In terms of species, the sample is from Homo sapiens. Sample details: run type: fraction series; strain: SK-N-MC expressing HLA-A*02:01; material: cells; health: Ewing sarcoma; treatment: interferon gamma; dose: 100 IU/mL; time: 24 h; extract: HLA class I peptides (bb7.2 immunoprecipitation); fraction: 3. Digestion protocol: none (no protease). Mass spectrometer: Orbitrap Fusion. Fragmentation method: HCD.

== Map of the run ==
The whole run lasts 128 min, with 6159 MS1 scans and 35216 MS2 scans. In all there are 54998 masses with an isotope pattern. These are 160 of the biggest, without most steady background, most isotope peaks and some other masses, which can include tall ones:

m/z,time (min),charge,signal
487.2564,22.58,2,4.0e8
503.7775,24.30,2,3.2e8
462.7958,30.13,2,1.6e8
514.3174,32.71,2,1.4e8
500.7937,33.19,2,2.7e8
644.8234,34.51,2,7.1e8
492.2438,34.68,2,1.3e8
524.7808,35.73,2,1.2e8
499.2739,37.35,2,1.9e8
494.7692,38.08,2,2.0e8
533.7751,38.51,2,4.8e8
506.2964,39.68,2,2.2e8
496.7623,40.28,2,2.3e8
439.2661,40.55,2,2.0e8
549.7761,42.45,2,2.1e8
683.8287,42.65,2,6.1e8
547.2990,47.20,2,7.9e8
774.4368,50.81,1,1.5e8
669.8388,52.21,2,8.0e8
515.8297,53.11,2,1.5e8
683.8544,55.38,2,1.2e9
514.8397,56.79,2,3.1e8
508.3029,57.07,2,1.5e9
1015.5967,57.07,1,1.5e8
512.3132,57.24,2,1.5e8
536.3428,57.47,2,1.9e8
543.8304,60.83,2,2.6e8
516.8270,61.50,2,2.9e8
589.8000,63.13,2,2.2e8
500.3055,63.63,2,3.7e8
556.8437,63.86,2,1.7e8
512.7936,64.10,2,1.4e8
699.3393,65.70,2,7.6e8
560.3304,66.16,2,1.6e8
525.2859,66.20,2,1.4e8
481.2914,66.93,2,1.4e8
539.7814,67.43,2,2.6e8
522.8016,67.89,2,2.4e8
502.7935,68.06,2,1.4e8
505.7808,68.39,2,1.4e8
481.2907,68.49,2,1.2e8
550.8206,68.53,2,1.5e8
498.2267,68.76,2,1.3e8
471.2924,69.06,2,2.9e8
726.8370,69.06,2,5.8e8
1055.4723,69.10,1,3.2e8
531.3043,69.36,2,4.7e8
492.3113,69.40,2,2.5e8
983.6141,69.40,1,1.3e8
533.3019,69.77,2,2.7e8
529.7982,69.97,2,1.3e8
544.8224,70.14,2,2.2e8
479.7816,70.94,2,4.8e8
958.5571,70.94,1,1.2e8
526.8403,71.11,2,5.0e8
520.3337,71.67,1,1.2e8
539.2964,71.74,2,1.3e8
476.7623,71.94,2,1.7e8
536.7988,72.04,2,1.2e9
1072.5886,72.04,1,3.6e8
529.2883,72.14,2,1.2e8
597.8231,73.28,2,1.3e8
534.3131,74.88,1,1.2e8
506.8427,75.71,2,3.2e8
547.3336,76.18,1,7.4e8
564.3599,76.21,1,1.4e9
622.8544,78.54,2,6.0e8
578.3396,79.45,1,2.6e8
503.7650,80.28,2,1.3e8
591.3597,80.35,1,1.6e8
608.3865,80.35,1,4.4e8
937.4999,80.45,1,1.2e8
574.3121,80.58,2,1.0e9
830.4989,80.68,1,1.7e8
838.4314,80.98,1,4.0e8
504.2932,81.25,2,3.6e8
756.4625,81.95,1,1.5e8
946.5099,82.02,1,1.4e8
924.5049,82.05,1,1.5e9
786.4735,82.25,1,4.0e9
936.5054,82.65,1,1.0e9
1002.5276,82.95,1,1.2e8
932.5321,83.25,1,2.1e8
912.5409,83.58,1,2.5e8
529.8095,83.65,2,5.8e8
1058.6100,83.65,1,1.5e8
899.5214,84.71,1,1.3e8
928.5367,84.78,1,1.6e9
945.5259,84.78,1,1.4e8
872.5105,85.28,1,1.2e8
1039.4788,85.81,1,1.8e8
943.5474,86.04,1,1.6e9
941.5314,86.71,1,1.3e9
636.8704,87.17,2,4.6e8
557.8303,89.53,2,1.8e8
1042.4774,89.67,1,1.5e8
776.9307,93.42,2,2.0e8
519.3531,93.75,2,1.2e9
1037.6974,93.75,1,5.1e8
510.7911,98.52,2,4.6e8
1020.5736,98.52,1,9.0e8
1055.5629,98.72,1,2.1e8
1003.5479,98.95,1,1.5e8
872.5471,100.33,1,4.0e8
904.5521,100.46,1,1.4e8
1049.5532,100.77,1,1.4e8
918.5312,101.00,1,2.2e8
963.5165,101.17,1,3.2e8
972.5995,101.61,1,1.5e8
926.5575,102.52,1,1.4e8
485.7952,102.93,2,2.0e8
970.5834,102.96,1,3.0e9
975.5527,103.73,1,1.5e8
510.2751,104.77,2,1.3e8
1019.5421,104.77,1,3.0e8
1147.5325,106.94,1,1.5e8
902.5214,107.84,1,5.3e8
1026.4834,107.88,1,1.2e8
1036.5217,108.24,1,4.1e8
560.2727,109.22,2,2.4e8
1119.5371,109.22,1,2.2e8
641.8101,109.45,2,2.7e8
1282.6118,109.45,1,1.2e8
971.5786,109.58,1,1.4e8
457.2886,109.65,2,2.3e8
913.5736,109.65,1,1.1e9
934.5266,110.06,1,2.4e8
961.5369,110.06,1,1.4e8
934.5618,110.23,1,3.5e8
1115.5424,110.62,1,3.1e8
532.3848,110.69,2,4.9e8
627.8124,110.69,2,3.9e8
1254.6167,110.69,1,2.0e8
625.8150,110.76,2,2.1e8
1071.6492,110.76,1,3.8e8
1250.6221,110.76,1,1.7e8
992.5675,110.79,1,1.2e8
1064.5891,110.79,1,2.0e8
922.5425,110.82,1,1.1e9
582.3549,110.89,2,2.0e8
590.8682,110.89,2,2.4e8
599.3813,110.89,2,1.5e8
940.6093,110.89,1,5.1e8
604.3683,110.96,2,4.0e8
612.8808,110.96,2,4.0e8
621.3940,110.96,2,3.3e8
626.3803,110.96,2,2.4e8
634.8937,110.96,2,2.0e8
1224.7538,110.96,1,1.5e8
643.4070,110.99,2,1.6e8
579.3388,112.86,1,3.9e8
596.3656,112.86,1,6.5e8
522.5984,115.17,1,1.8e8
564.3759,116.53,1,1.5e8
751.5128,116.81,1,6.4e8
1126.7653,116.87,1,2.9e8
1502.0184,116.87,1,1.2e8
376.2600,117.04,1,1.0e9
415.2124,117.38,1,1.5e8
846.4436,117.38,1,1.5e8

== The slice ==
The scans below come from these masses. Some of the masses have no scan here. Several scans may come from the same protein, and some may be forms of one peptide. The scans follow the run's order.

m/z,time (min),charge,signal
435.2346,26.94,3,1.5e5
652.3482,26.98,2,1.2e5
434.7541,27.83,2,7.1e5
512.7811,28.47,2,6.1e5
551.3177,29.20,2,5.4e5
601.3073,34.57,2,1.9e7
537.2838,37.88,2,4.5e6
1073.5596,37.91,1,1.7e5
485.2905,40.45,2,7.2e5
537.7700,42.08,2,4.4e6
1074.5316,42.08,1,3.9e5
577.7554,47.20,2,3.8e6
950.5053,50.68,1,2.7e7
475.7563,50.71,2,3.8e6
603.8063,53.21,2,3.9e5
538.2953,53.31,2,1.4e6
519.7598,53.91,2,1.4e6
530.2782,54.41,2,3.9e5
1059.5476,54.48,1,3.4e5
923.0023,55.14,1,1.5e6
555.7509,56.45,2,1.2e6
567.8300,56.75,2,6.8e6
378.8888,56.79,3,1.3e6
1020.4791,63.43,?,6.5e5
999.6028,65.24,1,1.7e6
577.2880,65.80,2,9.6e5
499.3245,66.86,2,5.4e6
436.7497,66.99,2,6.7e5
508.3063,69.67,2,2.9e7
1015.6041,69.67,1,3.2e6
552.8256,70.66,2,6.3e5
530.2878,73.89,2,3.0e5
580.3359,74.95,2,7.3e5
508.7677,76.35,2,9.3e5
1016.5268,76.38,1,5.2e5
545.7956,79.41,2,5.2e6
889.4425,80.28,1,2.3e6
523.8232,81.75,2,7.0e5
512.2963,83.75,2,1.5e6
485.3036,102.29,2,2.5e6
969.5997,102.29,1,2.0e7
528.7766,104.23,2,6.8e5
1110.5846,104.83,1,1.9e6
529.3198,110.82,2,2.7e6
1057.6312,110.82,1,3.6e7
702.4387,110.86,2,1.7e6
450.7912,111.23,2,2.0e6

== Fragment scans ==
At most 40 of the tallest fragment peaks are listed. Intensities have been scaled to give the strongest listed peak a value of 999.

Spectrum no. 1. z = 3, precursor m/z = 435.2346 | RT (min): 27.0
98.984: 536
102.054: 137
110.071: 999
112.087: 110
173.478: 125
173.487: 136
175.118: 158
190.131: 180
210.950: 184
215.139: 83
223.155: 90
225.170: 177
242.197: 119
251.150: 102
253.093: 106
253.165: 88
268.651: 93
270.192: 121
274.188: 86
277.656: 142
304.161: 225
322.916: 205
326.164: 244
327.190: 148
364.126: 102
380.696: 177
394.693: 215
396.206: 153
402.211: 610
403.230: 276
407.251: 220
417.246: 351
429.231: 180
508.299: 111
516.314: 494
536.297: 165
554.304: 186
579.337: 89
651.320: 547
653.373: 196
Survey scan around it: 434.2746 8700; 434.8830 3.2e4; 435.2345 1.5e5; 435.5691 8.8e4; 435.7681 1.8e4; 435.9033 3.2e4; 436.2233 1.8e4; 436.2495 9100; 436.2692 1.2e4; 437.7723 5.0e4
Sequence: RLHEDHLERV (prob. 99%)
From: Exosome complex component RRP41 (EXOSC4, Q9NPD3)
Fragment ions: y2 = 274.188; y3 = 403.230; y4 = 516.314; y5 = 653.373; y5++ = 327.190; b2 = 270.192; b3 = 407.251; b4 = 536.297; b4++ = 268.651; b5 = 651.320; b5++ = 326.164; b6++ = 394.693; b2-NH3 = 253.165; a2 = 242.197; a4 = 508.299; precursor-H2O+++ = 429.231; int(LH-CO) = 223.155; int(LH) = 251.150; int(DH) = 253.093; immonium E = 102.054; immonium H = 110.071; immonium R-NH3 = 112.087

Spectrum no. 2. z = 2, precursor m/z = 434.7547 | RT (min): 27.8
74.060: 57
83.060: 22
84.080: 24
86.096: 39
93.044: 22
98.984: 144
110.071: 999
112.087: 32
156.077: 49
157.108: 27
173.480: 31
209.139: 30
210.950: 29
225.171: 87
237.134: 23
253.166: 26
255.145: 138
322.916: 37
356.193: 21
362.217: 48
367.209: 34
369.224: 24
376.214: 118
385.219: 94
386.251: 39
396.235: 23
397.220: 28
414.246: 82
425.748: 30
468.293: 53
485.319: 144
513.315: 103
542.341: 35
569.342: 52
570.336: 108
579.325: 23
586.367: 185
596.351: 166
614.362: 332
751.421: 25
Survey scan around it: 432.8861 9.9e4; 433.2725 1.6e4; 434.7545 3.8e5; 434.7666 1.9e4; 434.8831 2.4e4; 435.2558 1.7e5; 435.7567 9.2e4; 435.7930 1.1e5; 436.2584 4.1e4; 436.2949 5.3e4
Sequence: RLGSVTHV (prob. 95%)
From: Smoothelin (SMTN, P53814)
Fragment ions: y2 = 255.145; y3 = 356.193; b4 = 414.246; b5 = 513.315; b6 = 614.362; b7 = 751.421; b7++ = 376.214; y2-H2O = 237.134; b2-NH3 = 253.166; b4-H2O = 396.235; b4-NH3 = 397.220; b6-H2O = 596.351; b7-H2O++ = 367.209; a4 = 386.251; a5 = 485.319; a6 = 586.367; precursor-H2O++ = 425.748; immonium T = 74.060; immonium L/I = 86.096; immonium H = 110.071; immonium R-NH3 = 112.087

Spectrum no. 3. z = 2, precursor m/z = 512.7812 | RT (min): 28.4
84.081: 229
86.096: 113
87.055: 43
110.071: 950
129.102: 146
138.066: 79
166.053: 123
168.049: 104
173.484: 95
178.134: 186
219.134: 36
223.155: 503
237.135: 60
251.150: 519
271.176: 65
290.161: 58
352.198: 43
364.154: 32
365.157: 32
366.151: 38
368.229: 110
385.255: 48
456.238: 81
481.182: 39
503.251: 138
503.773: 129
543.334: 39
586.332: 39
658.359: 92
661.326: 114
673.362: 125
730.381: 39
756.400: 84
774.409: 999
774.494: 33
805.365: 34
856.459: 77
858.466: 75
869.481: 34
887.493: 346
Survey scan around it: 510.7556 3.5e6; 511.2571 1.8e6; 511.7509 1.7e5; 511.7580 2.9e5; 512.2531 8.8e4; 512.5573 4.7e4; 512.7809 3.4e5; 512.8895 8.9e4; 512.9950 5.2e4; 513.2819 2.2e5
Sequence: HLTSNSPRL (prob. 99%)
From: Junction plakoglobin (JUP, P14923)
Fragment ions: y3 = 385.255; y5 = 586.332; y6 = 673.362; y7 = 774.409; y8 = 887.493; b2 = 251.150; b3 = 352.198; y2-NH3 = 271.176; y3-NH3 = 368.229; y7-H2O = 756.400; y8-H2O = 869.481; a2 = 223.155; precursor-H2O++ = 503.773; immonium L/I = 86.096; immonium N = 87.055; immonium H = 110.071

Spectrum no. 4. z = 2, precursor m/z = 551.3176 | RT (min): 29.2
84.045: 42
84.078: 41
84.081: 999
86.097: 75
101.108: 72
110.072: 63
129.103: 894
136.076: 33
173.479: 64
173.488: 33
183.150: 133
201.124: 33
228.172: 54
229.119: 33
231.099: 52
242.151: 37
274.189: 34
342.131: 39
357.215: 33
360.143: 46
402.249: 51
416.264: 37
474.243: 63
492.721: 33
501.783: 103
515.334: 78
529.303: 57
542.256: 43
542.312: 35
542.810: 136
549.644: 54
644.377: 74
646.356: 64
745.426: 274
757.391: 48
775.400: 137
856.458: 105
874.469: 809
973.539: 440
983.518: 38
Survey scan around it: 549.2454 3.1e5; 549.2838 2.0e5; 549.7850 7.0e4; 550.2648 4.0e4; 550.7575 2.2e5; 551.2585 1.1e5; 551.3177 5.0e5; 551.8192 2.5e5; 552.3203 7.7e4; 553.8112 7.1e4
Sequence: KVETEIQRV (prob. 99%)
From: Angiomotin (AMOT, Q4VCS5)
Fragment ions: y2 = 274.189; y3 = 402.249; y4 = 515.334; y5 = 644.377; y6 = 745.426; y7 = 874.469; y8 = 973.539; b2 = 228.172; b3 = 357.215; y7-H2O = 856.458; a1 = 101.108; precursor-H2O++ = 542.312; precursor-NH3++ = 542.810; int(VE-CO) = 201.124; int(VE) = 229.119; int(ET) = 231.099; int(IQ) = 242.151; int(ETE-H2O) = 342.131; int(ETE) = 360.143; immonium E-H2O = 84.045; immonium K-NH3 = 84.081; immonium L/I = 86.097

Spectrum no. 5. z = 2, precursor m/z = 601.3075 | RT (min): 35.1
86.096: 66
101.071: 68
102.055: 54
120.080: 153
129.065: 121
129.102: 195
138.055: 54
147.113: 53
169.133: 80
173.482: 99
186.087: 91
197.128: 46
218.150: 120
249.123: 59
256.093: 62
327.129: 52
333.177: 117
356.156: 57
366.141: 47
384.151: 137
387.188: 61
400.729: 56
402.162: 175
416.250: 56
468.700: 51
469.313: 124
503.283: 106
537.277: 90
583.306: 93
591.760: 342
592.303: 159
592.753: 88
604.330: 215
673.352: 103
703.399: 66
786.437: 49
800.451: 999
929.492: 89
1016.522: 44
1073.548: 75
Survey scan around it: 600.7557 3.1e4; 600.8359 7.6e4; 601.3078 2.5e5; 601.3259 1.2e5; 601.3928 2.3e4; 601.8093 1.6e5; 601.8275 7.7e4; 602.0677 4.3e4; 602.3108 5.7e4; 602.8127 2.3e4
Sequence: unknown

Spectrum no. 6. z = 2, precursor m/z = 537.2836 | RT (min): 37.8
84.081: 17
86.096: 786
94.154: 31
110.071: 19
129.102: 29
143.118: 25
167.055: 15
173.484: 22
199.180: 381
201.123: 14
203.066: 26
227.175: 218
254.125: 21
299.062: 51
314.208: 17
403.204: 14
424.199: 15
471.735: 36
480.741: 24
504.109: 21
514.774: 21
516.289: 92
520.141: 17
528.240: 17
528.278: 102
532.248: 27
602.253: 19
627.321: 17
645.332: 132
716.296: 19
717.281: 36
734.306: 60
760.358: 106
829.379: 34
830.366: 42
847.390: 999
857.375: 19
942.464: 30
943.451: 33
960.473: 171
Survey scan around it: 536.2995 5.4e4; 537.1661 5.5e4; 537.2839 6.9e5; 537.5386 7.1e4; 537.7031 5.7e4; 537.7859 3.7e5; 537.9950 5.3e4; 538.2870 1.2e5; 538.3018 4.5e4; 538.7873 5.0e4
Sequence: ILSDENRNL (prob. 99%)
From: Angiomotin (AMOT, Q4VCS5)
Fragment ions: y4 = 516.289; y5 = 645.332; y6 = 760.358; y7 = 847.390; y7++ = 424.199; y8 = 960.473; y8++ = 480.741; b2 = 227.175; b3 = 314.208; b8 = 942.464; b8++ = 471.735; y5-H2O = 627.321; y7-H2O = 829.379; y7-NH3 = 830.366; y8-NH3 = 943.451; a2 = 199.180; precursor-H2O++ = 528.278; int(LS) = 201.123; int(SD) = 203.066; immonium L/I = 86.096

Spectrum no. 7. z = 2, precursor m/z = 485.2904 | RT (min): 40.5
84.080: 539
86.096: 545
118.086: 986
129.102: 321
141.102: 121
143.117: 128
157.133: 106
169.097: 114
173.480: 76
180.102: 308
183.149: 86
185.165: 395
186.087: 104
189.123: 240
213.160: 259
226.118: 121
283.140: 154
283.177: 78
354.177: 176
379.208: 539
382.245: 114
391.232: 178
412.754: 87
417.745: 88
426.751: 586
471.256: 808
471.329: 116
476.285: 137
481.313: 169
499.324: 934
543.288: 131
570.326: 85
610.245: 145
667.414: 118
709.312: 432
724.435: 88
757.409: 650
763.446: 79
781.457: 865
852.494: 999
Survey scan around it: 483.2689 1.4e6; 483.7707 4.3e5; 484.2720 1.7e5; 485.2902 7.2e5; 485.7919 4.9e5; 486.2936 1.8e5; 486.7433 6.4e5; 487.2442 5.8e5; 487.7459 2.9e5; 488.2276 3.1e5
Sequence: KLASVPAGGAV (prob. 99%)
From: Large ribosomal subunit protein P2 (RPLP2, P05387)
Fragment ions: y1 = 118.086; y2 = 189.123; y6 = 471.256; y7 = 570.326; b5 = 499.324; b7 = 667.414; b8 = 724.435; b9 = 781.457; b9++ = 391.232; b10 = 852.494; b10++ = 426.751; b4-H2O = 382.245; b5-H2O = 481.313; b9-H2O = 763.446; b10-H2O++ = 417.745; a5 = 471.329; precursor-H2O++ = 476.285; int(PA-CO) = 141.102; int(PA) = 169.097; int(AGG) = 186.087; int(PAG) = 226.118; int(PAGG) = 283.140; int(PAGGA) = 354.177; immonium K-NH3 = 84.080; immonium L/I = 86.096

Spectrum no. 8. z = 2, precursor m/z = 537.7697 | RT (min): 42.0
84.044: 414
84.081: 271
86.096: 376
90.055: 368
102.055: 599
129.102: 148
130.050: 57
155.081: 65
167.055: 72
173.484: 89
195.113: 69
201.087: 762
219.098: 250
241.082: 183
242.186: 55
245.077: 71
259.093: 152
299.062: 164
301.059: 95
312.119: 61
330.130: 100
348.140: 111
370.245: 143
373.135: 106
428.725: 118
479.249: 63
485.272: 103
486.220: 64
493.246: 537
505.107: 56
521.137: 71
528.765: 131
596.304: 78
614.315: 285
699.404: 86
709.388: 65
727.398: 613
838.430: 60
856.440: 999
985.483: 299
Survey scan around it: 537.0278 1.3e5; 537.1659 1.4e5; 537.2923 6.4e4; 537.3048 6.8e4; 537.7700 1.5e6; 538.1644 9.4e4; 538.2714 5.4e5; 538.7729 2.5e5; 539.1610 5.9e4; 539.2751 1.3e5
Sequence: KLQDEIEEA (prob. 99%)
From: Centrosomal protein of 95 kDa (CEP95, Q96GE4)
Fragment ions: y1 = 90.055; y2 = 219.098; y3 = 348.140; b2 = 242.186; b3 = 370.245; b4 = 485.272; b5 = 614.315; b6 = 727.398; b7 = 856.440; b7++ = 428.725; b8 = 985.483; b8++ = 493.246; y2-H2O = 201.087; y3-H2O = 330.130; b5-H2O = 596.304; b6-H2O = 709.388; b7-H2O = 838.430; a6 = 699.404; precursor-H2O++ = 528.765; int(EE-H2O) = 241.082; int(DE) = 245.077; int(EE) = 259.093; int(QDE) = 373.135; int(LQDE) = 486.220; immonium E-H2O = 84.044; immonium K-NH3 = 84.081; immonium L/I = 86.096; immonium E = 102.055

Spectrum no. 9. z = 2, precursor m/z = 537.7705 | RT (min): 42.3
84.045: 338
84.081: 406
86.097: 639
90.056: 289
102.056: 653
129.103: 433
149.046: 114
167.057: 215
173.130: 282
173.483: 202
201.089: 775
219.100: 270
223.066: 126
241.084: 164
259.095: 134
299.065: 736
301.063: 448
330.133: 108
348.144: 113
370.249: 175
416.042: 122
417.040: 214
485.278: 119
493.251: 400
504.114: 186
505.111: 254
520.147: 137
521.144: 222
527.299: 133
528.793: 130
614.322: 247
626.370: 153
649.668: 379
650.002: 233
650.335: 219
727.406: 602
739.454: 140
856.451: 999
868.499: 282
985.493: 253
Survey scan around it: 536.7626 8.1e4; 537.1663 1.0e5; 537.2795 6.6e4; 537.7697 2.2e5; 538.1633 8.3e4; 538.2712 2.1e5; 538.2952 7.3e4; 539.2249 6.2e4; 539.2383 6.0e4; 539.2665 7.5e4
Same precursor as scan 8 and at about the same time. Shared peaks include scan 8's b5, b6, b7, b8, b8++, y1, y2 and y3.
Sequence: KLQDEIEEA (prob. 99%)
From: Centrosomal protein of 95 kDa (CEP95, Q96GE4)
Fragment ions: y1 = 90.056; y2 = 219.100; y3 = 348.144; b3 = 370.249; b4 = 485.278; b5 = 614.322; b6 = 727.406; b7 = 856.451; b8 = 985.493; b8++ = 493.251; y2-H2O = 201.089; y3-H2O = 330.133; int(EE-H2O) = 241.084; int(EE) = 259.095; immonium E-H2O = 84.045; immonium K-NH3 = 84.081; immonium L/I = 86.097; immonium E = 102.056

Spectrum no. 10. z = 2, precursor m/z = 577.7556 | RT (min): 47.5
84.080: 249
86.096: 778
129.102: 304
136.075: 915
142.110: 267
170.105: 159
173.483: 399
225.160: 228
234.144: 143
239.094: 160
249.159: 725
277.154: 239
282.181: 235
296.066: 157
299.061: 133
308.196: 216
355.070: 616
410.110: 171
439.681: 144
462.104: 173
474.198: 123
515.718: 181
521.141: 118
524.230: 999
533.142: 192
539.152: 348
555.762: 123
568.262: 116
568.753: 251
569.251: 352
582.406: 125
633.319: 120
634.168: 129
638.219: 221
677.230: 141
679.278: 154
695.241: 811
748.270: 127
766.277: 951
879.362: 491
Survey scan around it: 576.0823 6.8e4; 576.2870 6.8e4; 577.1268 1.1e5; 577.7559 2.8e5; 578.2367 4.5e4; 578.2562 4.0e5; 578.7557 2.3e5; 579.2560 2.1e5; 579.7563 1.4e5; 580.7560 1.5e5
Sequence: none found

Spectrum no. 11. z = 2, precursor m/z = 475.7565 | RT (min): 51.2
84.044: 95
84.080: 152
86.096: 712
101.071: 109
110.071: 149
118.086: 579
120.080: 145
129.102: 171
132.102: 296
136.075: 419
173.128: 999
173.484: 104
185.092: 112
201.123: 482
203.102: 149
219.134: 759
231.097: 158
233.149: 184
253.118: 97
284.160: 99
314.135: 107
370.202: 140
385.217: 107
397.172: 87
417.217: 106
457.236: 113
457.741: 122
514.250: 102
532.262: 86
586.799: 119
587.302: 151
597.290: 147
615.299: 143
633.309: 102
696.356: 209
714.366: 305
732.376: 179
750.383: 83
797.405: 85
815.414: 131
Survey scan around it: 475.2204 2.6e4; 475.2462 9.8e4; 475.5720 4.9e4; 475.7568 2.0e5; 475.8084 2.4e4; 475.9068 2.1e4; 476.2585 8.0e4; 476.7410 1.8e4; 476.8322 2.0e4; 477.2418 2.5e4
Sequence: TVTETTVTV (prob. 99%)
From: E3 ubiquitin-protein ligase PPP1R11 (PPP1R11, O60927)
Fragment ions: y1 = 118.086; y2 = 219.134; y7 = 750.383; b2 = 201.123; b5 = 532.262; b6 = 633.309; b7 = 732.376; b3-H2O = 284.160; b5-H2O = 514.250; b6-H2O = 615.299; b7-H2O = 714.366; b8-H2O = 815.414; a2 = 173.128; int(TT-H2O) = 185.092; int(TT) = 203.102; int(TE) = 231.097; immonium E-H2O = 84.044

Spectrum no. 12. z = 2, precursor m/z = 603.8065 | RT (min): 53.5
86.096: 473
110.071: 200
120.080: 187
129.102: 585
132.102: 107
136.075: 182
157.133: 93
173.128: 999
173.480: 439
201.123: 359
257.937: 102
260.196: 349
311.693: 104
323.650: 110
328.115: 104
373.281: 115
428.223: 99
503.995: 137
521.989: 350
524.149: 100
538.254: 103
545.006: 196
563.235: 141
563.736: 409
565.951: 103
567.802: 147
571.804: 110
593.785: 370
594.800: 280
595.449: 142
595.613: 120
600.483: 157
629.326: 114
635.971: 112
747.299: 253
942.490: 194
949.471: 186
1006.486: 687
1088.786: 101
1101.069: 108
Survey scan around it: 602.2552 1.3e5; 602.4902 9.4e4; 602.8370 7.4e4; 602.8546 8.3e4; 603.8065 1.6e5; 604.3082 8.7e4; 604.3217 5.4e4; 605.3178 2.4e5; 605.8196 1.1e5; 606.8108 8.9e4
Sequence: SLGGQM(ox)EDIKL (prob. 99%)
From: TBC1 domain family member 9 (TBC1D9, Q6ZT07)
Fragment ions: y1 = 132.102; y2 = 260.196; y3 = 373.281; y8 = 949.471; y9 = 1006.486; b2 = 201.123; b10++ = 538.254; y9-CH4SO = 942.490; a2 = 173.128; precursor-CH4SO++ = 571.804; precursor-H2O++ = 594.800; immonium L/I = 86.096

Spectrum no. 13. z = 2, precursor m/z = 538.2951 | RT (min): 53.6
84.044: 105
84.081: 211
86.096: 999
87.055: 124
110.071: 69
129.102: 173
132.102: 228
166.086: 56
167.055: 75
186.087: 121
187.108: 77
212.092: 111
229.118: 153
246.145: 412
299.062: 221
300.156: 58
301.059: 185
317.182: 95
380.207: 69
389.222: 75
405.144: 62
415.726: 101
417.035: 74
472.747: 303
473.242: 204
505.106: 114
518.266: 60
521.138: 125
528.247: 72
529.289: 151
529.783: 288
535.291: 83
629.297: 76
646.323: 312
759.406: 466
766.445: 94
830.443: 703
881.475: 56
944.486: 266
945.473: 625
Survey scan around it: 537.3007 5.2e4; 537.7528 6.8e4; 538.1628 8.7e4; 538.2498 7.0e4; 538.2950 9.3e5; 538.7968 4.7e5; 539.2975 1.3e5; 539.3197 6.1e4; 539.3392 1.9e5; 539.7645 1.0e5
Sequence: KLM(ox)EQLANI (prob. 50%); else KLM(ox)EQLANL (prob. 50%)
The sequence fits with Ile and with Leu.
From: TBC1 domain family member 9 (TBC1D9, Q6ZT07) (or a close relative)
Fragment ions, assuming the first: y1 = 132.102; y2 = 246.145; y3 = 317.182; b3 = 389.222; b4 = 518.266; b5 = 646.323; b6 = 759.406; b6++ = 380.207; b7 = 830.443; b7++ = 415.726; b8 = 944.486; b8++ = 472.747; y2-NH3 = 229.118; y3-NH3 = 300.156; b5-NH3 = 629.297; b7-CH4SO = 766.445; precursor-H2O++ = 529.289; precursor-NH3++ = 529.783; int(AN) = 186.087; int(M(ox)EQ) = 405.144; immonium E-H2O = 84.044; immonium K-NH3 = 84.081; immonium L/I = 86.096; immonium N = 87.055

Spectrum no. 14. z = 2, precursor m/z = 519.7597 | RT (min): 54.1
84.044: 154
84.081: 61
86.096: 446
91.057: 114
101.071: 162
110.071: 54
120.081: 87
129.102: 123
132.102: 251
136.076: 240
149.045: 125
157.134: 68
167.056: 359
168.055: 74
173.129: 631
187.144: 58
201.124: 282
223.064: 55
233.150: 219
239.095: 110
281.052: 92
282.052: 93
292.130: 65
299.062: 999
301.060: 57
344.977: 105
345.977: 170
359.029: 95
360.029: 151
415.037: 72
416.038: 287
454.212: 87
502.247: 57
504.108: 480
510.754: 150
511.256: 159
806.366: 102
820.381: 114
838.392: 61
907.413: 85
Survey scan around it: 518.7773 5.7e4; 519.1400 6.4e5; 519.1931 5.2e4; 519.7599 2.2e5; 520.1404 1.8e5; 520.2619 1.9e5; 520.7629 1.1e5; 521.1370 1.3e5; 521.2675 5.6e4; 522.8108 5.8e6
Sequence: TVADYQQTI (prob. 70%); else LSFDSAGQTL (prob. 15%)
Another sequence also explains some of the peaks.
From: Dynactin subunit 1 (DCTN1, Q14203), if the peptide is right
Fragment ions, assuming the first: y1 = 132.102; y2 = 233.150; y7 = 838.392; b2 = 201.124; b7 = 806.366; b8 = 907.413; y7-H2O = 820.381; a2 = 173.129; precursor-H2O++ = 510.754; immonium Q-NH3 = 84.044; immonium L/I = 86.096; immonium Q = 101.071; immonium Y = 136.076; precursor-H2O++ iso1 = 511.256

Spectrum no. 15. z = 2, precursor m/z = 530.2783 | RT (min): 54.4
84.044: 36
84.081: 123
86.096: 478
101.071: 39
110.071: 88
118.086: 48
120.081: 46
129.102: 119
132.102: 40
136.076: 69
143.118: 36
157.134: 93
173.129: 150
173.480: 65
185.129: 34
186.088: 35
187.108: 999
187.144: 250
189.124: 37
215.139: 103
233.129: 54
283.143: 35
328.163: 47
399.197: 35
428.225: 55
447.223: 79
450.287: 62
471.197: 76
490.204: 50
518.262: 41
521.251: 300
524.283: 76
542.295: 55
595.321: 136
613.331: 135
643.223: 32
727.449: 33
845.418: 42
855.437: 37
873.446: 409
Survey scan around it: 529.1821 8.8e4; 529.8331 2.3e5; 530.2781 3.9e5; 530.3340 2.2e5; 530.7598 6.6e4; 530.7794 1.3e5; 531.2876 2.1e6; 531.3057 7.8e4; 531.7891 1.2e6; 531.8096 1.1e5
Sequence: TLAGGAAAPYPA (prob. 90%)
From: Protein shisa-5 (SHISA5, Q8N114)
Fragment ions: y2 = 187.108; y4 = 447.223; y5 = 518.262; y10 = 845.418; b2 = 215.139; b7 = 542.295; b8 = 613.331; b10 = 873.446; b7-H2O = 524.283; b8-H2O = 595.321; b10-H2O = 855.437; a2 = 187.144; int(LA-CO) = 157.134; int(LA) = 185.129; int(AGG) = 186.088; immonium L/I = 86.096; immonium Y = 136.076

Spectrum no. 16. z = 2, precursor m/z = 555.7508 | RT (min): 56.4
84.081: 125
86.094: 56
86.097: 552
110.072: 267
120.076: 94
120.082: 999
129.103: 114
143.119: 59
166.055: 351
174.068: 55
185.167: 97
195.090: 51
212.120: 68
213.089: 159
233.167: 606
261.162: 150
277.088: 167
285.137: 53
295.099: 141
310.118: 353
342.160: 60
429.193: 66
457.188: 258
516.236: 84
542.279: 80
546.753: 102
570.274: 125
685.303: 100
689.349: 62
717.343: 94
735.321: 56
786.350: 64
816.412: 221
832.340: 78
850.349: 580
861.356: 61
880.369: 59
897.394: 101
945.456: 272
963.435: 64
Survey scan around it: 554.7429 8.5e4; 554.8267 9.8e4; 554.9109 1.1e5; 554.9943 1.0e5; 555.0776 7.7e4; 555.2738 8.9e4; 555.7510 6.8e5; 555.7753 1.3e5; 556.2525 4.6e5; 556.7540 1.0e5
Sequence: FIDGHFVEM(ox) (prob. 99%)
From: Uncharacterized protein KIAA0232 (KIAA0232, Q92628)
Fragment ions: y1 = 166.055; y2 = 295.099; y6 = 735.321; y7 = 850.349; y8 = 963.435; b2 = 261.162; b5 = 570.274; b6 = 717.343; b7 = 816.412; b8 = 945.456; y2-H2O = 277.088; y7-CH4SO = 786.350; y7-H2O = 832.340; a2 = 233.167; a5 = 542.279; a6 = 689.349; precursor-H2O++ = 546.753; int(GH) = 195.090; int(HF) = 285.137; int(DGH) = 310.118; int(GHF) = 342.160; int(DGHF) = 457.188; immonium L/I = 86.097; immonium H = 110.072; immonium F = 120.082

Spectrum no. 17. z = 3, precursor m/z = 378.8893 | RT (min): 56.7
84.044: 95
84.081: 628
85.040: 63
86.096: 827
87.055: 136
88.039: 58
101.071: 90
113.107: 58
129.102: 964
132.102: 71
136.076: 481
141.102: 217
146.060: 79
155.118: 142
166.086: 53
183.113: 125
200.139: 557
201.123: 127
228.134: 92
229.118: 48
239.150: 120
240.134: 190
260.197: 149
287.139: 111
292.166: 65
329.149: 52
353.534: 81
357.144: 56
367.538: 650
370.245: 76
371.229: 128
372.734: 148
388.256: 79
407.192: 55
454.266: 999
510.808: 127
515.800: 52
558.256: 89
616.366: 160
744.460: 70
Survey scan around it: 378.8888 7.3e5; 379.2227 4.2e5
Sequence: NIYKDLQKL (prob. 99%)
From: F-box only protein 7 (FBXO7, Q9Y3I1)
Fragment ions: y1 = 132.102; y2 = 260.197; y3 = 388.256; y5 = 616.366; y6 = 744.460; y6++ = 372.734; y7++ = 454.266; y8++ = 510.808; b2 = 228.134; y3-H2O = 370.245; y3-NH3 = 371.229; a1 = 87.055; a2 = 200.139; int(DL-CO) = 201.123; int(DL) = 229.118; int(YK) = 292.166; int(YKD) = 407.192; immonium Q-NH3 = 84.044; immonium K-NH3 = 84.081; immonium L/I = 86.096; immonium D = 88.039; immonium Q = 101.071; immonium Y = 136.076

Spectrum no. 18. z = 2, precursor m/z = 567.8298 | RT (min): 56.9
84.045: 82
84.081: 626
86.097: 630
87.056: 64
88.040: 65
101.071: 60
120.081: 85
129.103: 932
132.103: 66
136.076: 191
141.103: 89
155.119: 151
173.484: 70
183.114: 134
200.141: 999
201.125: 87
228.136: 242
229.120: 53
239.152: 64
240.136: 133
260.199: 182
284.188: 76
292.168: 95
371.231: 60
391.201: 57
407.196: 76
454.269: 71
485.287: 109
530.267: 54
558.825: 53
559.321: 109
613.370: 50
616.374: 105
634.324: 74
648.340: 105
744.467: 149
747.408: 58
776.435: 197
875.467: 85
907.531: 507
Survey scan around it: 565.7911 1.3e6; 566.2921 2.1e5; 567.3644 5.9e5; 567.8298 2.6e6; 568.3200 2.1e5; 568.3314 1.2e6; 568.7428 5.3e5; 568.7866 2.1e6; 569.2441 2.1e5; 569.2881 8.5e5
Same neutral mass as scan 17, in a different charge state and at about the same time. Recurring here: that scan's b2, y1, y2, y5, y6 and y7++.
Sequence: NIYKDLQKL (prob. 99%)
From: F-box only protein 7 (FBXO7, Q9Y3I1)
Fragment ions: y1 = 132.103; y2 = 260.199; y5 = 616.374; y6 = 744.467; y7 = 907.531; y7++ = 454.269; b2 = 228.136; b3 = 391.201; b5 = 634.324; b6 = 747.408; b7 = 875.467; y3-NH3 = 371.231; a1 = 87.056; a2 = 200.141; precursor-H2O++ = 558.825; precursor-NH3++ = 559.321; int(DL-CO) = 201.125; int(DL) = 229.120; int(YK) = 292.168; int(YKD) = 407.196; immonium Q-NH3 = 84.045; immonium K-NH3 = 84.081; immonium L/I = 86.097; immonium D = 88.040; immonium Q = 101.071; immonium Y = 136.076

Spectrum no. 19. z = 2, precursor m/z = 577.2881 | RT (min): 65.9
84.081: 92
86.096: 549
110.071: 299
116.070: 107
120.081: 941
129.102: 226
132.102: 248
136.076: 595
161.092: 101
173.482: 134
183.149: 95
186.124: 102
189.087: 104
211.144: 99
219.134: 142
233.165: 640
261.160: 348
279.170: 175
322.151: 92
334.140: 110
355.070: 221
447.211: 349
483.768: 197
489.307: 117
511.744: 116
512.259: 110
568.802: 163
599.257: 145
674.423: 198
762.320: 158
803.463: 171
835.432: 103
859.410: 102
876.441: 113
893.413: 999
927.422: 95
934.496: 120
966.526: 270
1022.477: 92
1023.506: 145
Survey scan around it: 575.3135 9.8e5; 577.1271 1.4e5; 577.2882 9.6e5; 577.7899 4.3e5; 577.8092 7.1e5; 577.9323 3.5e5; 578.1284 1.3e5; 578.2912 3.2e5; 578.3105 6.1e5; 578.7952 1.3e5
Sequence: FLPSHYNYL (prob. 90%)
From: Prolyl 3-hydroxylase 1 (P3H1, Q32P28)
Fragment ions: y1 = 132.102; y7 = 893.413; y7++ = 447.211; b2 = 261.160; b7 = 859.410; b8 = 1022.477; b8++ = 511.744; a2 = 233.165; int(LP-CO) = 183.149; int(LP) = 211.144; int(PSH) = 322.151; int(PSHYN) = 599.257; int(PSHYNY) = 762.320; immonium L/I = 86.096; immonium H = 110.071; immonium F = 120.081; immonium Y = 136.076

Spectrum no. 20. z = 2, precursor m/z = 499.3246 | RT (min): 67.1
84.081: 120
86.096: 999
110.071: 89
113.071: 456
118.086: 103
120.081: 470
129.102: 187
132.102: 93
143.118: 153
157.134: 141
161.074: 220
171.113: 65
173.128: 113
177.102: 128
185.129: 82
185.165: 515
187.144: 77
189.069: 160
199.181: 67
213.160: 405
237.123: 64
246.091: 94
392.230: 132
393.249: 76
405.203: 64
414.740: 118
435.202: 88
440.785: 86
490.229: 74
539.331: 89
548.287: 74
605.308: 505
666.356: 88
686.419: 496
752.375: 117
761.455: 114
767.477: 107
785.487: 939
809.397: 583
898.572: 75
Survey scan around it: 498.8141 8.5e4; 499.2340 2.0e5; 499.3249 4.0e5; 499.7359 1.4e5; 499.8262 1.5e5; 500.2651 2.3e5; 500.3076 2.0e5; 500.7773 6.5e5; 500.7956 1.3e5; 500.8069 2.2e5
Sequence: VLVGERIIV (prob. 99%)
From: Alpha-parvin (PARVA, Q9NVD7)
Fragment ions: y1 = 118.086; y6 = 686.419; y7 = 785.487; y7++ = 393.249; y8 = 898.572; b2 = 213.160; b7 = 767.477; b8++ = 440.785; a2 = 185.165; immonium L/I = 86.096

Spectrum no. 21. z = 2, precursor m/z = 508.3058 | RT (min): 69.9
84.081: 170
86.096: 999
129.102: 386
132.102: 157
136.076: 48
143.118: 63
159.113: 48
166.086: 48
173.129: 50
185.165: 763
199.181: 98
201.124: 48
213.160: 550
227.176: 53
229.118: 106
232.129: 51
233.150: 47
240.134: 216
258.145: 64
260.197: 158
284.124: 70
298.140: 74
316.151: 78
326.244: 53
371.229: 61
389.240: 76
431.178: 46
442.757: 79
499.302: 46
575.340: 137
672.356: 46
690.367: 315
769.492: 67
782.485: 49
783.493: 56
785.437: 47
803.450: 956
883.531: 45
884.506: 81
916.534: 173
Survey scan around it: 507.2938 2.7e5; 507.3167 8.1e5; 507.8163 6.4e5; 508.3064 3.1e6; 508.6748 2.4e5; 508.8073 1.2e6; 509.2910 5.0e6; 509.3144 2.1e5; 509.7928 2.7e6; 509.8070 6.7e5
Sequence: VLLDSVEKL (prob. 99%)
From: Vacuolar protein sorting-associated protein 8 homolog (VPS8, Q8N3P4)
Fragment ions: y1 = 132.102; y2 = 260.197; y3 = 389.240; y5 = 575.340; y6 = 690.367; y7 = 803.450; y8 = 916.534; b2 = 213.160; b3 = 326.244; b8 = 884.506; b8++ = 442.757; y3-H2O = 371.229; y6-H2O = 672.356; y7-H2O = 785.437; a2 = 185.165; precursor-H2O++ = 499.302; int(LL-CO) = 199.181; int(LD-CO) = 201.124; int(LL) = 227.176; int(LD) = 229.118; int(EK-H2O) = 240.134; int(EK) = 258.145; int(LDS-H2O) = 298.140; int(LDS) = 316.151; int(DSVE) = 431.178; immonium K-NH3 = 84.081; immonium L/I = 86.096

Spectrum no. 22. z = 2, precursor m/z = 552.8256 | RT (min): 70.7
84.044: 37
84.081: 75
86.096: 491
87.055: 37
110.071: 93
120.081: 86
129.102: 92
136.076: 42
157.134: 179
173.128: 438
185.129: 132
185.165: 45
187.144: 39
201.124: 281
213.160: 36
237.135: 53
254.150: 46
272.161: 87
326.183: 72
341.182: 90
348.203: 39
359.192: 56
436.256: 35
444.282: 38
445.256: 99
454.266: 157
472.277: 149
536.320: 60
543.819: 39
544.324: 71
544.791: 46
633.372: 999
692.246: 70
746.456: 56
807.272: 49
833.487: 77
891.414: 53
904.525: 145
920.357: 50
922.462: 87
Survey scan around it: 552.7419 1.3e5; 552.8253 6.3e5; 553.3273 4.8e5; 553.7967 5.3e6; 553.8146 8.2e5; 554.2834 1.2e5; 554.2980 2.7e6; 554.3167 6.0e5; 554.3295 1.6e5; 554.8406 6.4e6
Sequence: SLASLPPLHVA (prob. 99%)
From: Dynactin subunit 1 (DCTN1, Q14203)
Fragment ions: y3 = 326.183; y5 = 536.320; y6 = 633.372; y7 = 746.456; y8 = 833.487; y9 = 904.525; b2 = 201.124; b3 = 272.161; b4 = 359.192; b5 = 472.277; b3-H2O = 254.150; b4-H2O = 341.182; b5-H2O = 454.266; a2 = 173.128; a5 = 444.282; precursor-H2O++ = 543.819; int(LA-CO) = 157.134; int(LA) = 185.129; int(HV) = 237.135; int(PLH) = 348.203; int(PPLH) = 445.256; int(PPLHV) = 544.324; immonium L/I = 86.096; immonium H = 110.071

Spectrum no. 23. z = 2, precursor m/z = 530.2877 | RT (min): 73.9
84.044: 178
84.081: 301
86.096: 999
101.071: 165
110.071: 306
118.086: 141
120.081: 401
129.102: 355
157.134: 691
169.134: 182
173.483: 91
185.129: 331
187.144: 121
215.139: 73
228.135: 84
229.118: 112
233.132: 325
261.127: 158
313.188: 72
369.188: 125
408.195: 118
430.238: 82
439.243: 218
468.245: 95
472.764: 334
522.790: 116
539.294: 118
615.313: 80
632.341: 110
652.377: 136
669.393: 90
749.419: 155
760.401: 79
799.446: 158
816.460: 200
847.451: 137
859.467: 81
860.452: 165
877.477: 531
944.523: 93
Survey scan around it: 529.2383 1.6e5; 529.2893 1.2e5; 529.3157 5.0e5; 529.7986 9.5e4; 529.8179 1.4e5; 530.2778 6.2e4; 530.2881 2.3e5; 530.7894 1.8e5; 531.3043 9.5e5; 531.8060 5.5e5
Sequence: M(ox)LFLGLHNV (prob. 99%)
From: Aspartate--tRNA ligase, cytoplasmic (DARS1, P14868)
Fragment ions: y1 = 118.086; y3 = 369.188; y5 = 539.294; y6 = 652.377; y7 = 799.446; b2 = 261.127; b3 = 408.195; a2 = 233.132; immonium L/I = 86.096; immonium H = 110.071; immonium F = 120.081

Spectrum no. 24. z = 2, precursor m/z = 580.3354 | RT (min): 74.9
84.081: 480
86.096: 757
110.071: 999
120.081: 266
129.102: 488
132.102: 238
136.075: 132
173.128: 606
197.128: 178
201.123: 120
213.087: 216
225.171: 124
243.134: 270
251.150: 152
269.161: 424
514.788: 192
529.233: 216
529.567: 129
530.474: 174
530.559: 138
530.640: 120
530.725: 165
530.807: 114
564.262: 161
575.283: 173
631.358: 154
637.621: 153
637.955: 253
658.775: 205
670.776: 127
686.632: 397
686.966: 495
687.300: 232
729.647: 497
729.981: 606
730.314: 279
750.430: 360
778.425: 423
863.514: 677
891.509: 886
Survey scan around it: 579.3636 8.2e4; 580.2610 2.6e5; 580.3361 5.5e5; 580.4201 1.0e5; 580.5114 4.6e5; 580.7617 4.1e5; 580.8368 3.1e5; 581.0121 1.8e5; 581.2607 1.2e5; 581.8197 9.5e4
Sequence: RIYPTFLHL (prob. 95%)
From: FACT complex subunit SSRP1 (SSRP1, Q08945)
Fragment ions: y1 = 132.102; y2 = 269.161; b5 = 631.358; b6 = 778.425; b7 = 891.509; b8++ = 514.788; y2-H2O = 251.150; a6 = 750.430; a7 = 863.514; immonium L/I = 86.096; immonium H = 110.071; immonium F = 120.081; immonium Y = 136.075

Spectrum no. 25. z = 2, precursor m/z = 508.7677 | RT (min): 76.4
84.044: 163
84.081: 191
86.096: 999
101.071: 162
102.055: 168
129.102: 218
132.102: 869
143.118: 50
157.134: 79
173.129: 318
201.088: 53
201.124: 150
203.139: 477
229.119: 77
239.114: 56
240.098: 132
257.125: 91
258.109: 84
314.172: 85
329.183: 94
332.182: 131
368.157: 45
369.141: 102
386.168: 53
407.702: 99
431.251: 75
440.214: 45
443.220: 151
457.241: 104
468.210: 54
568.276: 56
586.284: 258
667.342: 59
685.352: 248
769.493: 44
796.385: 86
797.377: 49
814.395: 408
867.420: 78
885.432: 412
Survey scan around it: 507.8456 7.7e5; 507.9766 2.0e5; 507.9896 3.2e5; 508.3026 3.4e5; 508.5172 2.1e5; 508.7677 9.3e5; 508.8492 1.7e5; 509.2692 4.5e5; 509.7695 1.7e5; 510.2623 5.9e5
Sequence: SLQQEVEAL (prob. 99%)
From: Dynactin subunit 1 (DCTN1, Q14203)
Fragment ions: y1 = 132.102; y2 = 203.139; y3 = 332.182; y4 = 431.251; b2 = 201.124; b3 = 329.183; b4 = 457.241; b5 = 586.284; b6 = 685.352; b7 = 814.395; b8 = 885.432; y3-H2O = 314.172; b4-NH3 = 440.214; b5-H2O = 568.276; b6-H2O = 667.342; b7-H2O = 796.385; b8-H2O = 867.420; a2 = 173.129; int(EA) = 201.088; int(EV) = 229.119; int(QE-H2O) = 240.098; int(QQ) = 257.125; int(QE) = 258.109; int(QQE-H2O) = 368.157; int(QQE) = 386.168; immonium E-H2O = 84.044; immonium L/I = 86.096; immonium Q = 101.071; immonium E = 102.055

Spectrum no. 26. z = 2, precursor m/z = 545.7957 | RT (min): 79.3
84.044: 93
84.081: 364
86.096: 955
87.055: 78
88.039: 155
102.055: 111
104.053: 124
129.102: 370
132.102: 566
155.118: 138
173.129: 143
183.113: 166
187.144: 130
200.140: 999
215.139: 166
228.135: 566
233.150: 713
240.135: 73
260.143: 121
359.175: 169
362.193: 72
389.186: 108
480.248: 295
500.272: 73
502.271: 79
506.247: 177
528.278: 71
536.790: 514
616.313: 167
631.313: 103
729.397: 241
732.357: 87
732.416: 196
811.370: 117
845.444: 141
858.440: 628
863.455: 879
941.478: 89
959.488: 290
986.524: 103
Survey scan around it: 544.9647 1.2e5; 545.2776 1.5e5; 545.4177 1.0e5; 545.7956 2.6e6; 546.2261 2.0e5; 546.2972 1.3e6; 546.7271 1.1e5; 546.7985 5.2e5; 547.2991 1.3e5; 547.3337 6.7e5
Sequence: NLMKEIETL (prob. 90%); else NLMEKLETL (prob. 10%)
Another sequence also explains some of the peaks.
From: Prolyl 3-hydroxylase 1 (P3H1, Q32P28)
Fragment ions, assuming the first: y1 = 132.102; y2 = 233.150; y3 = 362.193; y6 = 732.416; y7 = 863.455; b2 = 228.135; b3 = 359.175; b5 = 616.313; b6 = 729.397; b7 = 858.440; b8 = 959.488; b8++ = 480.248; y2-H2O = 215.139; y7-H2O = 845.444; b8-H2O = 941.478; a1 = 87.055; a2 = 200.140; precursor-H2O++ = 536.790; int(MK) = 260.143; int(MKE) = 389.186; int(KEIE) = 500.272; int(LMKE) = 502.271; immonium E-H2O = 84.044; immonium K-NH3 = 84.081; immonium L/I = 86.096; immonium E = 102.055; immonium M = 104.053

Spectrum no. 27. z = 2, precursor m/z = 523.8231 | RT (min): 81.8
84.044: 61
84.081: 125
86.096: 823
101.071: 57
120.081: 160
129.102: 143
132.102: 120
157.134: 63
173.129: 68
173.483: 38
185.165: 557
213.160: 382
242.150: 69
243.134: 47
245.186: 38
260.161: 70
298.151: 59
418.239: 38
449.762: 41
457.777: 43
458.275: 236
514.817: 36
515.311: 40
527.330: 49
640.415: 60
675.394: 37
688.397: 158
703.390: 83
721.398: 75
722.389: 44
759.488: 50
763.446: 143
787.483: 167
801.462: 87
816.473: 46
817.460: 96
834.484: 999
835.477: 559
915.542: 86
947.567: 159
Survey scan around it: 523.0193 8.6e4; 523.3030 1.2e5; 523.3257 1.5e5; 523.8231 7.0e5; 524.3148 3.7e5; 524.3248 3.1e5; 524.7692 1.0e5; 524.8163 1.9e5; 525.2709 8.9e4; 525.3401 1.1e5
Sequence: VLASRLFQL (prob. 99%)
From: TBC1 domain family member 9 (TBC1D9, Q6ZT07)
Fragment ions: y1 = 132.102; y2 = 260.161; y6 = 763.446; y7 = 834.484; y8 = 947.567; b2 = 213.160; b5 = 527.330; b6 = 640.415; b7 = 787.483; b8 = 915.542; b8++ = 458.275; y2-H2O = 242.150; y2-NH3 = 243.134; y7-H2O = 816.473; y7-NH3 = 817.460; b8-NH3++ = 449.762; a2 = 185.165; a7 = 759.488; precursor-H2O++ = 514.817; precursor-NH3++ = 515.311; immonium Q-NH3 = 84.044; immonium L/I = 86.096; immonium Q = 101.071; immonium F = 120.081

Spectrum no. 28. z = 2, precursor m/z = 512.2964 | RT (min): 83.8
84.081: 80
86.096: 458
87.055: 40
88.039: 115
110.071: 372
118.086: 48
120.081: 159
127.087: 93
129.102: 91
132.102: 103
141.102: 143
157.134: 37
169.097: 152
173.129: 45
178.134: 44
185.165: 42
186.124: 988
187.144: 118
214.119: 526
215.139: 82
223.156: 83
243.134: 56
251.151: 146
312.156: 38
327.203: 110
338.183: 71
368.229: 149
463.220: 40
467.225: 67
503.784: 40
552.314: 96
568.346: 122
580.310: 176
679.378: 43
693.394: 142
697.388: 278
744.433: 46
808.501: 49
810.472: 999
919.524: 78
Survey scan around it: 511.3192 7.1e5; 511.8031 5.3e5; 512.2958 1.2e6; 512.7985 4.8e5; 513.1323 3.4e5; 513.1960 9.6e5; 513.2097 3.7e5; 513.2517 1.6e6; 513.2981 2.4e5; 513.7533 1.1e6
Sequence: NVLESLHLV (prob. 99%)
From: Transcription factor E2F7 (E2F7, Q96AV8)
Fragment ions: y1 = 118.086; y3 = 368.229; y5 = 568.346; y6 = 697.388; y7 = 810.472; b2 = 214.119; b3 = 327.203; y6-H2O = 679.378; a1 = 87.055; a2 = 186.124; precursor-NH3++ = 503.784; int(LE-CO) = 215.139; int(LH-CO) = 223.156; int(LE) = 243.134; int(LH) = 251.151; int(SLH) = 338.183; int(ESLH) = 467.225; immonium L/I = 86.096; immonium H = 110.071

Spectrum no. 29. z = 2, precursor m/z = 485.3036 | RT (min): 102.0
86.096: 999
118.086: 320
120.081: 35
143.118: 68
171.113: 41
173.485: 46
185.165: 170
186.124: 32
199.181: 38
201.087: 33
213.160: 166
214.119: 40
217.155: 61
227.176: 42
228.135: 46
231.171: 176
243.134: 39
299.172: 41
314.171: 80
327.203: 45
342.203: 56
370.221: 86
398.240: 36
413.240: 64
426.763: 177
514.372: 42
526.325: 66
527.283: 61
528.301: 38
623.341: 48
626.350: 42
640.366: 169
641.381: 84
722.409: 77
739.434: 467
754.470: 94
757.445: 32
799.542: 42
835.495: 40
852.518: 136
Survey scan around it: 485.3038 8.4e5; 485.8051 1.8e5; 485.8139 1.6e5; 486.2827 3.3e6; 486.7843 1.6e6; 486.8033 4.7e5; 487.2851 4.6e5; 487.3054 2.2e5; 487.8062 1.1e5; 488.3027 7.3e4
Sequence: VLEALNVLV (prob. 99%)
From: Ubiquitin/ISG15-conjugating enzyme E2 L6 (UBE2L6, O14933)
Fragment ions: y1 = 118.086; y2 = 231.171; y7 = 757.445; b2 = 213.160; b3 = 342.203; b4 = 413.240; b5 = 526.325; b6 = 640.366; b7 = 739.434; b8 = 852.518; b6-NH3 = 623.341; b7-NH3 = 722.409; b8-NH3 = 835.495; a2 = 185.165; int(NV-CO) = 186.124; int(EA) = 201.087; int(NV) = 214.119; int(LN) = 228.135; int(LE) = 243.134; int(ALN) = 299.172; int(LEA) = 314.171; int(LNV) = 327.203; int(ALNV) = 398.240; immonium L/I = 86.096

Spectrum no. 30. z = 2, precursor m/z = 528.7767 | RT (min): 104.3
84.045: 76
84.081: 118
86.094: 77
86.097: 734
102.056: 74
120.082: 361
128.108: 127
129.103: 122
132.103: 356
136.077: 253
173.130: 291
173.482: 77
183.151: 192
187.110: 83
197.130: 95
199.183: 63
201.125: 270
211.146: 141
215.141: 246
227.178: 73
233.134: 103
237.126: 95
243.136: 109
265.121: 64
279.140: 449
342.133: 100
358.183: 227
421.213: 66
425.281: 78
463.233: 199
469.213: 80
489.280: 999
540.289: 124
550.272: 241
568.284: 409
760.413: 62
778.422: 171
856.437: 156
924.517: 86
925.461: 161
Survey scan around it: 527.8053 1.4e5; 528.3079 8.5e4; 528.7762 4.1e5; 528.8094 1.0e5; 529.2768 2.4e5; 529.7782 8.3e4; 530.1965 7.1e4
Sequence: VTYGFPIM(ox)L (prob. 98%)
From: H(+)/Cl(-) exchange transporter 7 (CLCN7, P51798)
Fragment ions: y1 = 132.103; y2 = 279.140; y4 = 489.280; y7 = 856.437; b2 = 201.125; b4 = 421.213; b5 = 568.284; b7 = 778.422; b8 = 925.461; y2-CH4SO = 215.141; y4-CH4SO = 425.281; b5-H2O = 550.272; b7-H2O = 760.413; a2 = 173.130; a5 = 540.289; int(PI-CO) = 183.151; int(PI) = 211.146; int(TY-CO) = 237.126; int(TY) = 265.121; int(PIM(ox)) = 358.183; int(TYGF) = 469.213; immonium L/I = 86.097; immonium F = 120.082; immonium Y = 136.077

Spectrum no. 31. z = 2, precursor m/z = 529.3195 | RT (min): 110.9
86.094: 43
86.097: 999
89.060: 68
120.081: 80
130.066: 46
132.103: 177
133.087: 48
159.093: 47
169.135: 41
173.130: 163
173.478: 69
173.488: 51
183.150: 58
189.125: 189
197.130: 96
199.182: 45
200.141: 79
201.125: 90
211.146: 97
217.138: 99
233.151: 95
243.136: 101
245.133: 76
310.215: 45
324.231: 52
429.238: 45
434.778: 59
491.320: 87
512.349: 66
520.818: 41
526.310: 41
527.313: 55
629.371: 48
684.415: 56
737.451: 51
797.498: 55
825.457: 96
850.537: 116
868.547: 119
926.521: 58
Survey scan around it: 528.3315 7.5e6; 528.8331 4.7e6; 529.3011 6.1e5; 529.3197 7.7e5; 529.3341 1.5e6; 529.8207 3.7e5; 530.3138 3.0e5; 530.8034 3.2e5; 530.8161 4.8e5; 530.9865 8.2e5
Sequence: NIFPVLIEI (prob. 90%)
From: Importin subunit alpha-7 (KPNA6, O60684) (or a close relative)
Fragment ions: y1 = 132.103; b6 = 684.415; b7 = 797.498; b8 = 926.521; y2-H2O = 243.136; a2 = 200.141; int(PV-CO) = 169.135; int(PV) = 197.130; int(PVL) = 310.215; immonium L/I = 86.097; immonium F = 120.081

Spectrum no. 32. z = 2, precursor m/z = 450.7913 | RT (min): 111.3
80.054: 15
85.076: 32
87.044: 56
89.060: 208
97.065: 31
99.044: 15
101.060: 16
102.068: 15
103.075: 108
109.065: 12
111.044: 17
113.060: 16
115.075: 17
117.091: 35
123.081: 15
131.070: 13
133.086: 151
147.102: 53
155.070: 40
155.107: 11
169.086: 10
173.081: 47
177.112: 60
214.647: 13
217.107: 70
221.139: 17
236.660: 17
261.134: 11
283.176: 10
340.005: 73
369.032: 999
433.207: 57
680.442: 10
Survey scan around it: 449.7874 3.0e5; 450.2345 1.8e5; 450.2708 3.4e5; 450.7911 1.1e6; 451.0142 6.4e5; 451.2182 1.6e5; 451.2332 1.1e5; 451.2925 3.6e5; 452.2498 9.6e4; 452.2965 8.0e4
Sequence: no confident match

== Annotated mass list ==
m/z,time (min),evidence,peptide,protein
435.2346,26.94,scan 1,RLHEDHLERV,EXOSC4
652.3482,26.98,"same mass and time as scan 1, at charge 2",RLHEDHLERV,EXOSC4
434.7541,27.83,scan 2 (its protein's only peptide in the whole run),RLGSVTHV,SMTN (rests on one peptide)
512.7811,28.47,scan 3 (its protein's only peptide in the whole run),HLTSNSPRL,JUP (rests on one peptide)
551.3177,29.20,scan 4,KVETEIQRV,AMOT
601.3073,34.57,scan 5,unknown,-
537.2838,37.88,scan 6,ILSDENRNL,AMOT
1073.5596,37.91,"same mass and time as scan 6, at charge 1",ILSDENRNL,AMOT
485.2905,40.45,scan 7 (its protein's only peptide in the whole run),KLASVPAGGAV,RPLP2 (rests on one peptide)
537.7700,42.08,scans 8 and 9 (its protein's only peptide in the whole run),KLQDEIEEA,CEP95 (rests on one peptide)
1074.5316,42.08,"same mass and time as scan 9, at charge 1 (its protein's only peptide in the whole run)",KLQDEIEEA,CEP95 (rests on one peptide)
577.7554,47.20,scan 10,unknown,-
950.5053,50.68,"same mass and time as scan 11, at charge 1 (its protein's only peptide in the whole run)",TVTETTVTV,PPP1R11 (rests on one peptide)
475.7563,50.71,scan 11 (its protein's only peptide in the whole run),TVTETTVTV,PPP1R11 (rests on one peptide)
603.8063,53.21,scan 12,SLGGQM(ox)EDIKL,TBC1D9
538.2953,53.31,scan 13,KLM(ox)EQLANI (I or L uncertain),TBC1D9 (or a close relative)
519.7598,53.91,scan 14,TVADYQQTI (uncertain),"DCTN1, if the peptide is right"
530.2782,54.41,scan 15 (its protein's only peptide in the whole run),TLAGGAAAPYPA,SHISA5 (rests on one peptide)
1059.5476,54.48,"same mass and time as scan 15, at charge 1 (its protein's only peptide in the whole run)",TLAGGAAAPYPA,SHISA5 (rests on one peptide)
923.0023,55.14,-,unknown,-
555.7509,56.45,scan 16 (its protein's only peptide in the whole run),FIDGHFVEM(ox),KIAA0232 (rests on one peptide)
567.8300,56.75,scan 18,NIYKDLQKL,FBXO7
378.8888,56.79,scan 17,NIYKDLQKL,FBXO7
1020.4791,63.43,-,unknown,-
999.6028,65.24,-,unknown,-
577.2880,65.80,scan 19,FLPSHYNYL,P3H1
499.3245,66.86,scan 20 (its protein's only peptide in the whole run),VLVGERIIV,PARVA (rests on one peptide)
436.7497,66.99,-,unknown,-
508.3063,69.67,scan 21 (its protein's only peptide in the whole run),VLLDSVEKL,VPS8 (rests on one peptide)
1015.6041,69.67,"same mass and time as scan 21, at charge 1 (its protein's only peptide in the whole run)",VLLDSVEKL,VPS8 (rests on one peptide)
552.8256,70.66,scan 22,SLASLPPLHVA,DCTN1
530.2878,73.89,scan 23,M(ox)LFLGLHNV,DARS1
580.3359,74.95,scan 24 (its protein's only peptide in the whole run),RIYPTFLHL,SSRP1 (rests on one peptide)
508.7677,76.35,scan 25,SLQQEVEAL,DCTN1
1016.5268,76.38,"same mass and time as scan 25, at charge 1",SLQQEVEAL,DCTN1
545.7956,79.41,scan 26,NLMKEIETL,P3H1
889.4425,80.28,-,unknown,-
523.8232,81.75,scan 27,VLASRLFQL,TBC1D9
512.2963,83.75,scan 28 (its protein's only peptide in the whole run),NVLESLHLV,E2F7 (rests on one peptide)
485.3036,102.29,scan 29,VLEALNVLV,UBE2L6
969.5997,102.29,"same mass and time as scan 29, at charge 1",VLEALNVLV,UBE2L6
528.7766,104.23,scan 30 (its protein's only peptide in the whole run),VTYGFPIM(ox)L,CLCN7 (rests on one peptide)
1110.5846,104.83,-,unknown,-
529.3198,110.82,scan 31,NIFPVLIEI,KPNA6 (or a close relative)
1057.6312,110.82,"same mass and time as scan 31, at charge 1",NIFPVLIEI,KPNA6 (or a close relative)
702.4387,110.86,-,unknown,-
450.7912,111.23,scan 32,unknown,-

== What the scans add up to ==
- Scans 4 and 6: 2 peptides of Angiomotin (AMOT, Q4VCS5). These scans cover residues 440-448 and 464-472 of its 1084 residues.
- Scans 12, 13 and 27: 3 peptides of TBC1 domain family member 9 (TBC1D9, Q6ZT07). These scans cover residues 243-251, 889-897 and 1125-1135 of its 1266 residues. 1 of the peptides could also come from a close relative.
- Scans 19 and 26: 2 peptides of Prolyl 3-hydroxylase 1 (P3H1, Q32P28). These scans cover residues 299-307 and 423-431 of its 736 residues.
- Scans 22 and 25: 2 peptides of Dynactin subunit 1 (DCTN1, Q14203). These scans cover residues 320-328 and 1122-1132 of its 1278 residues. Scan 14 may belong here too.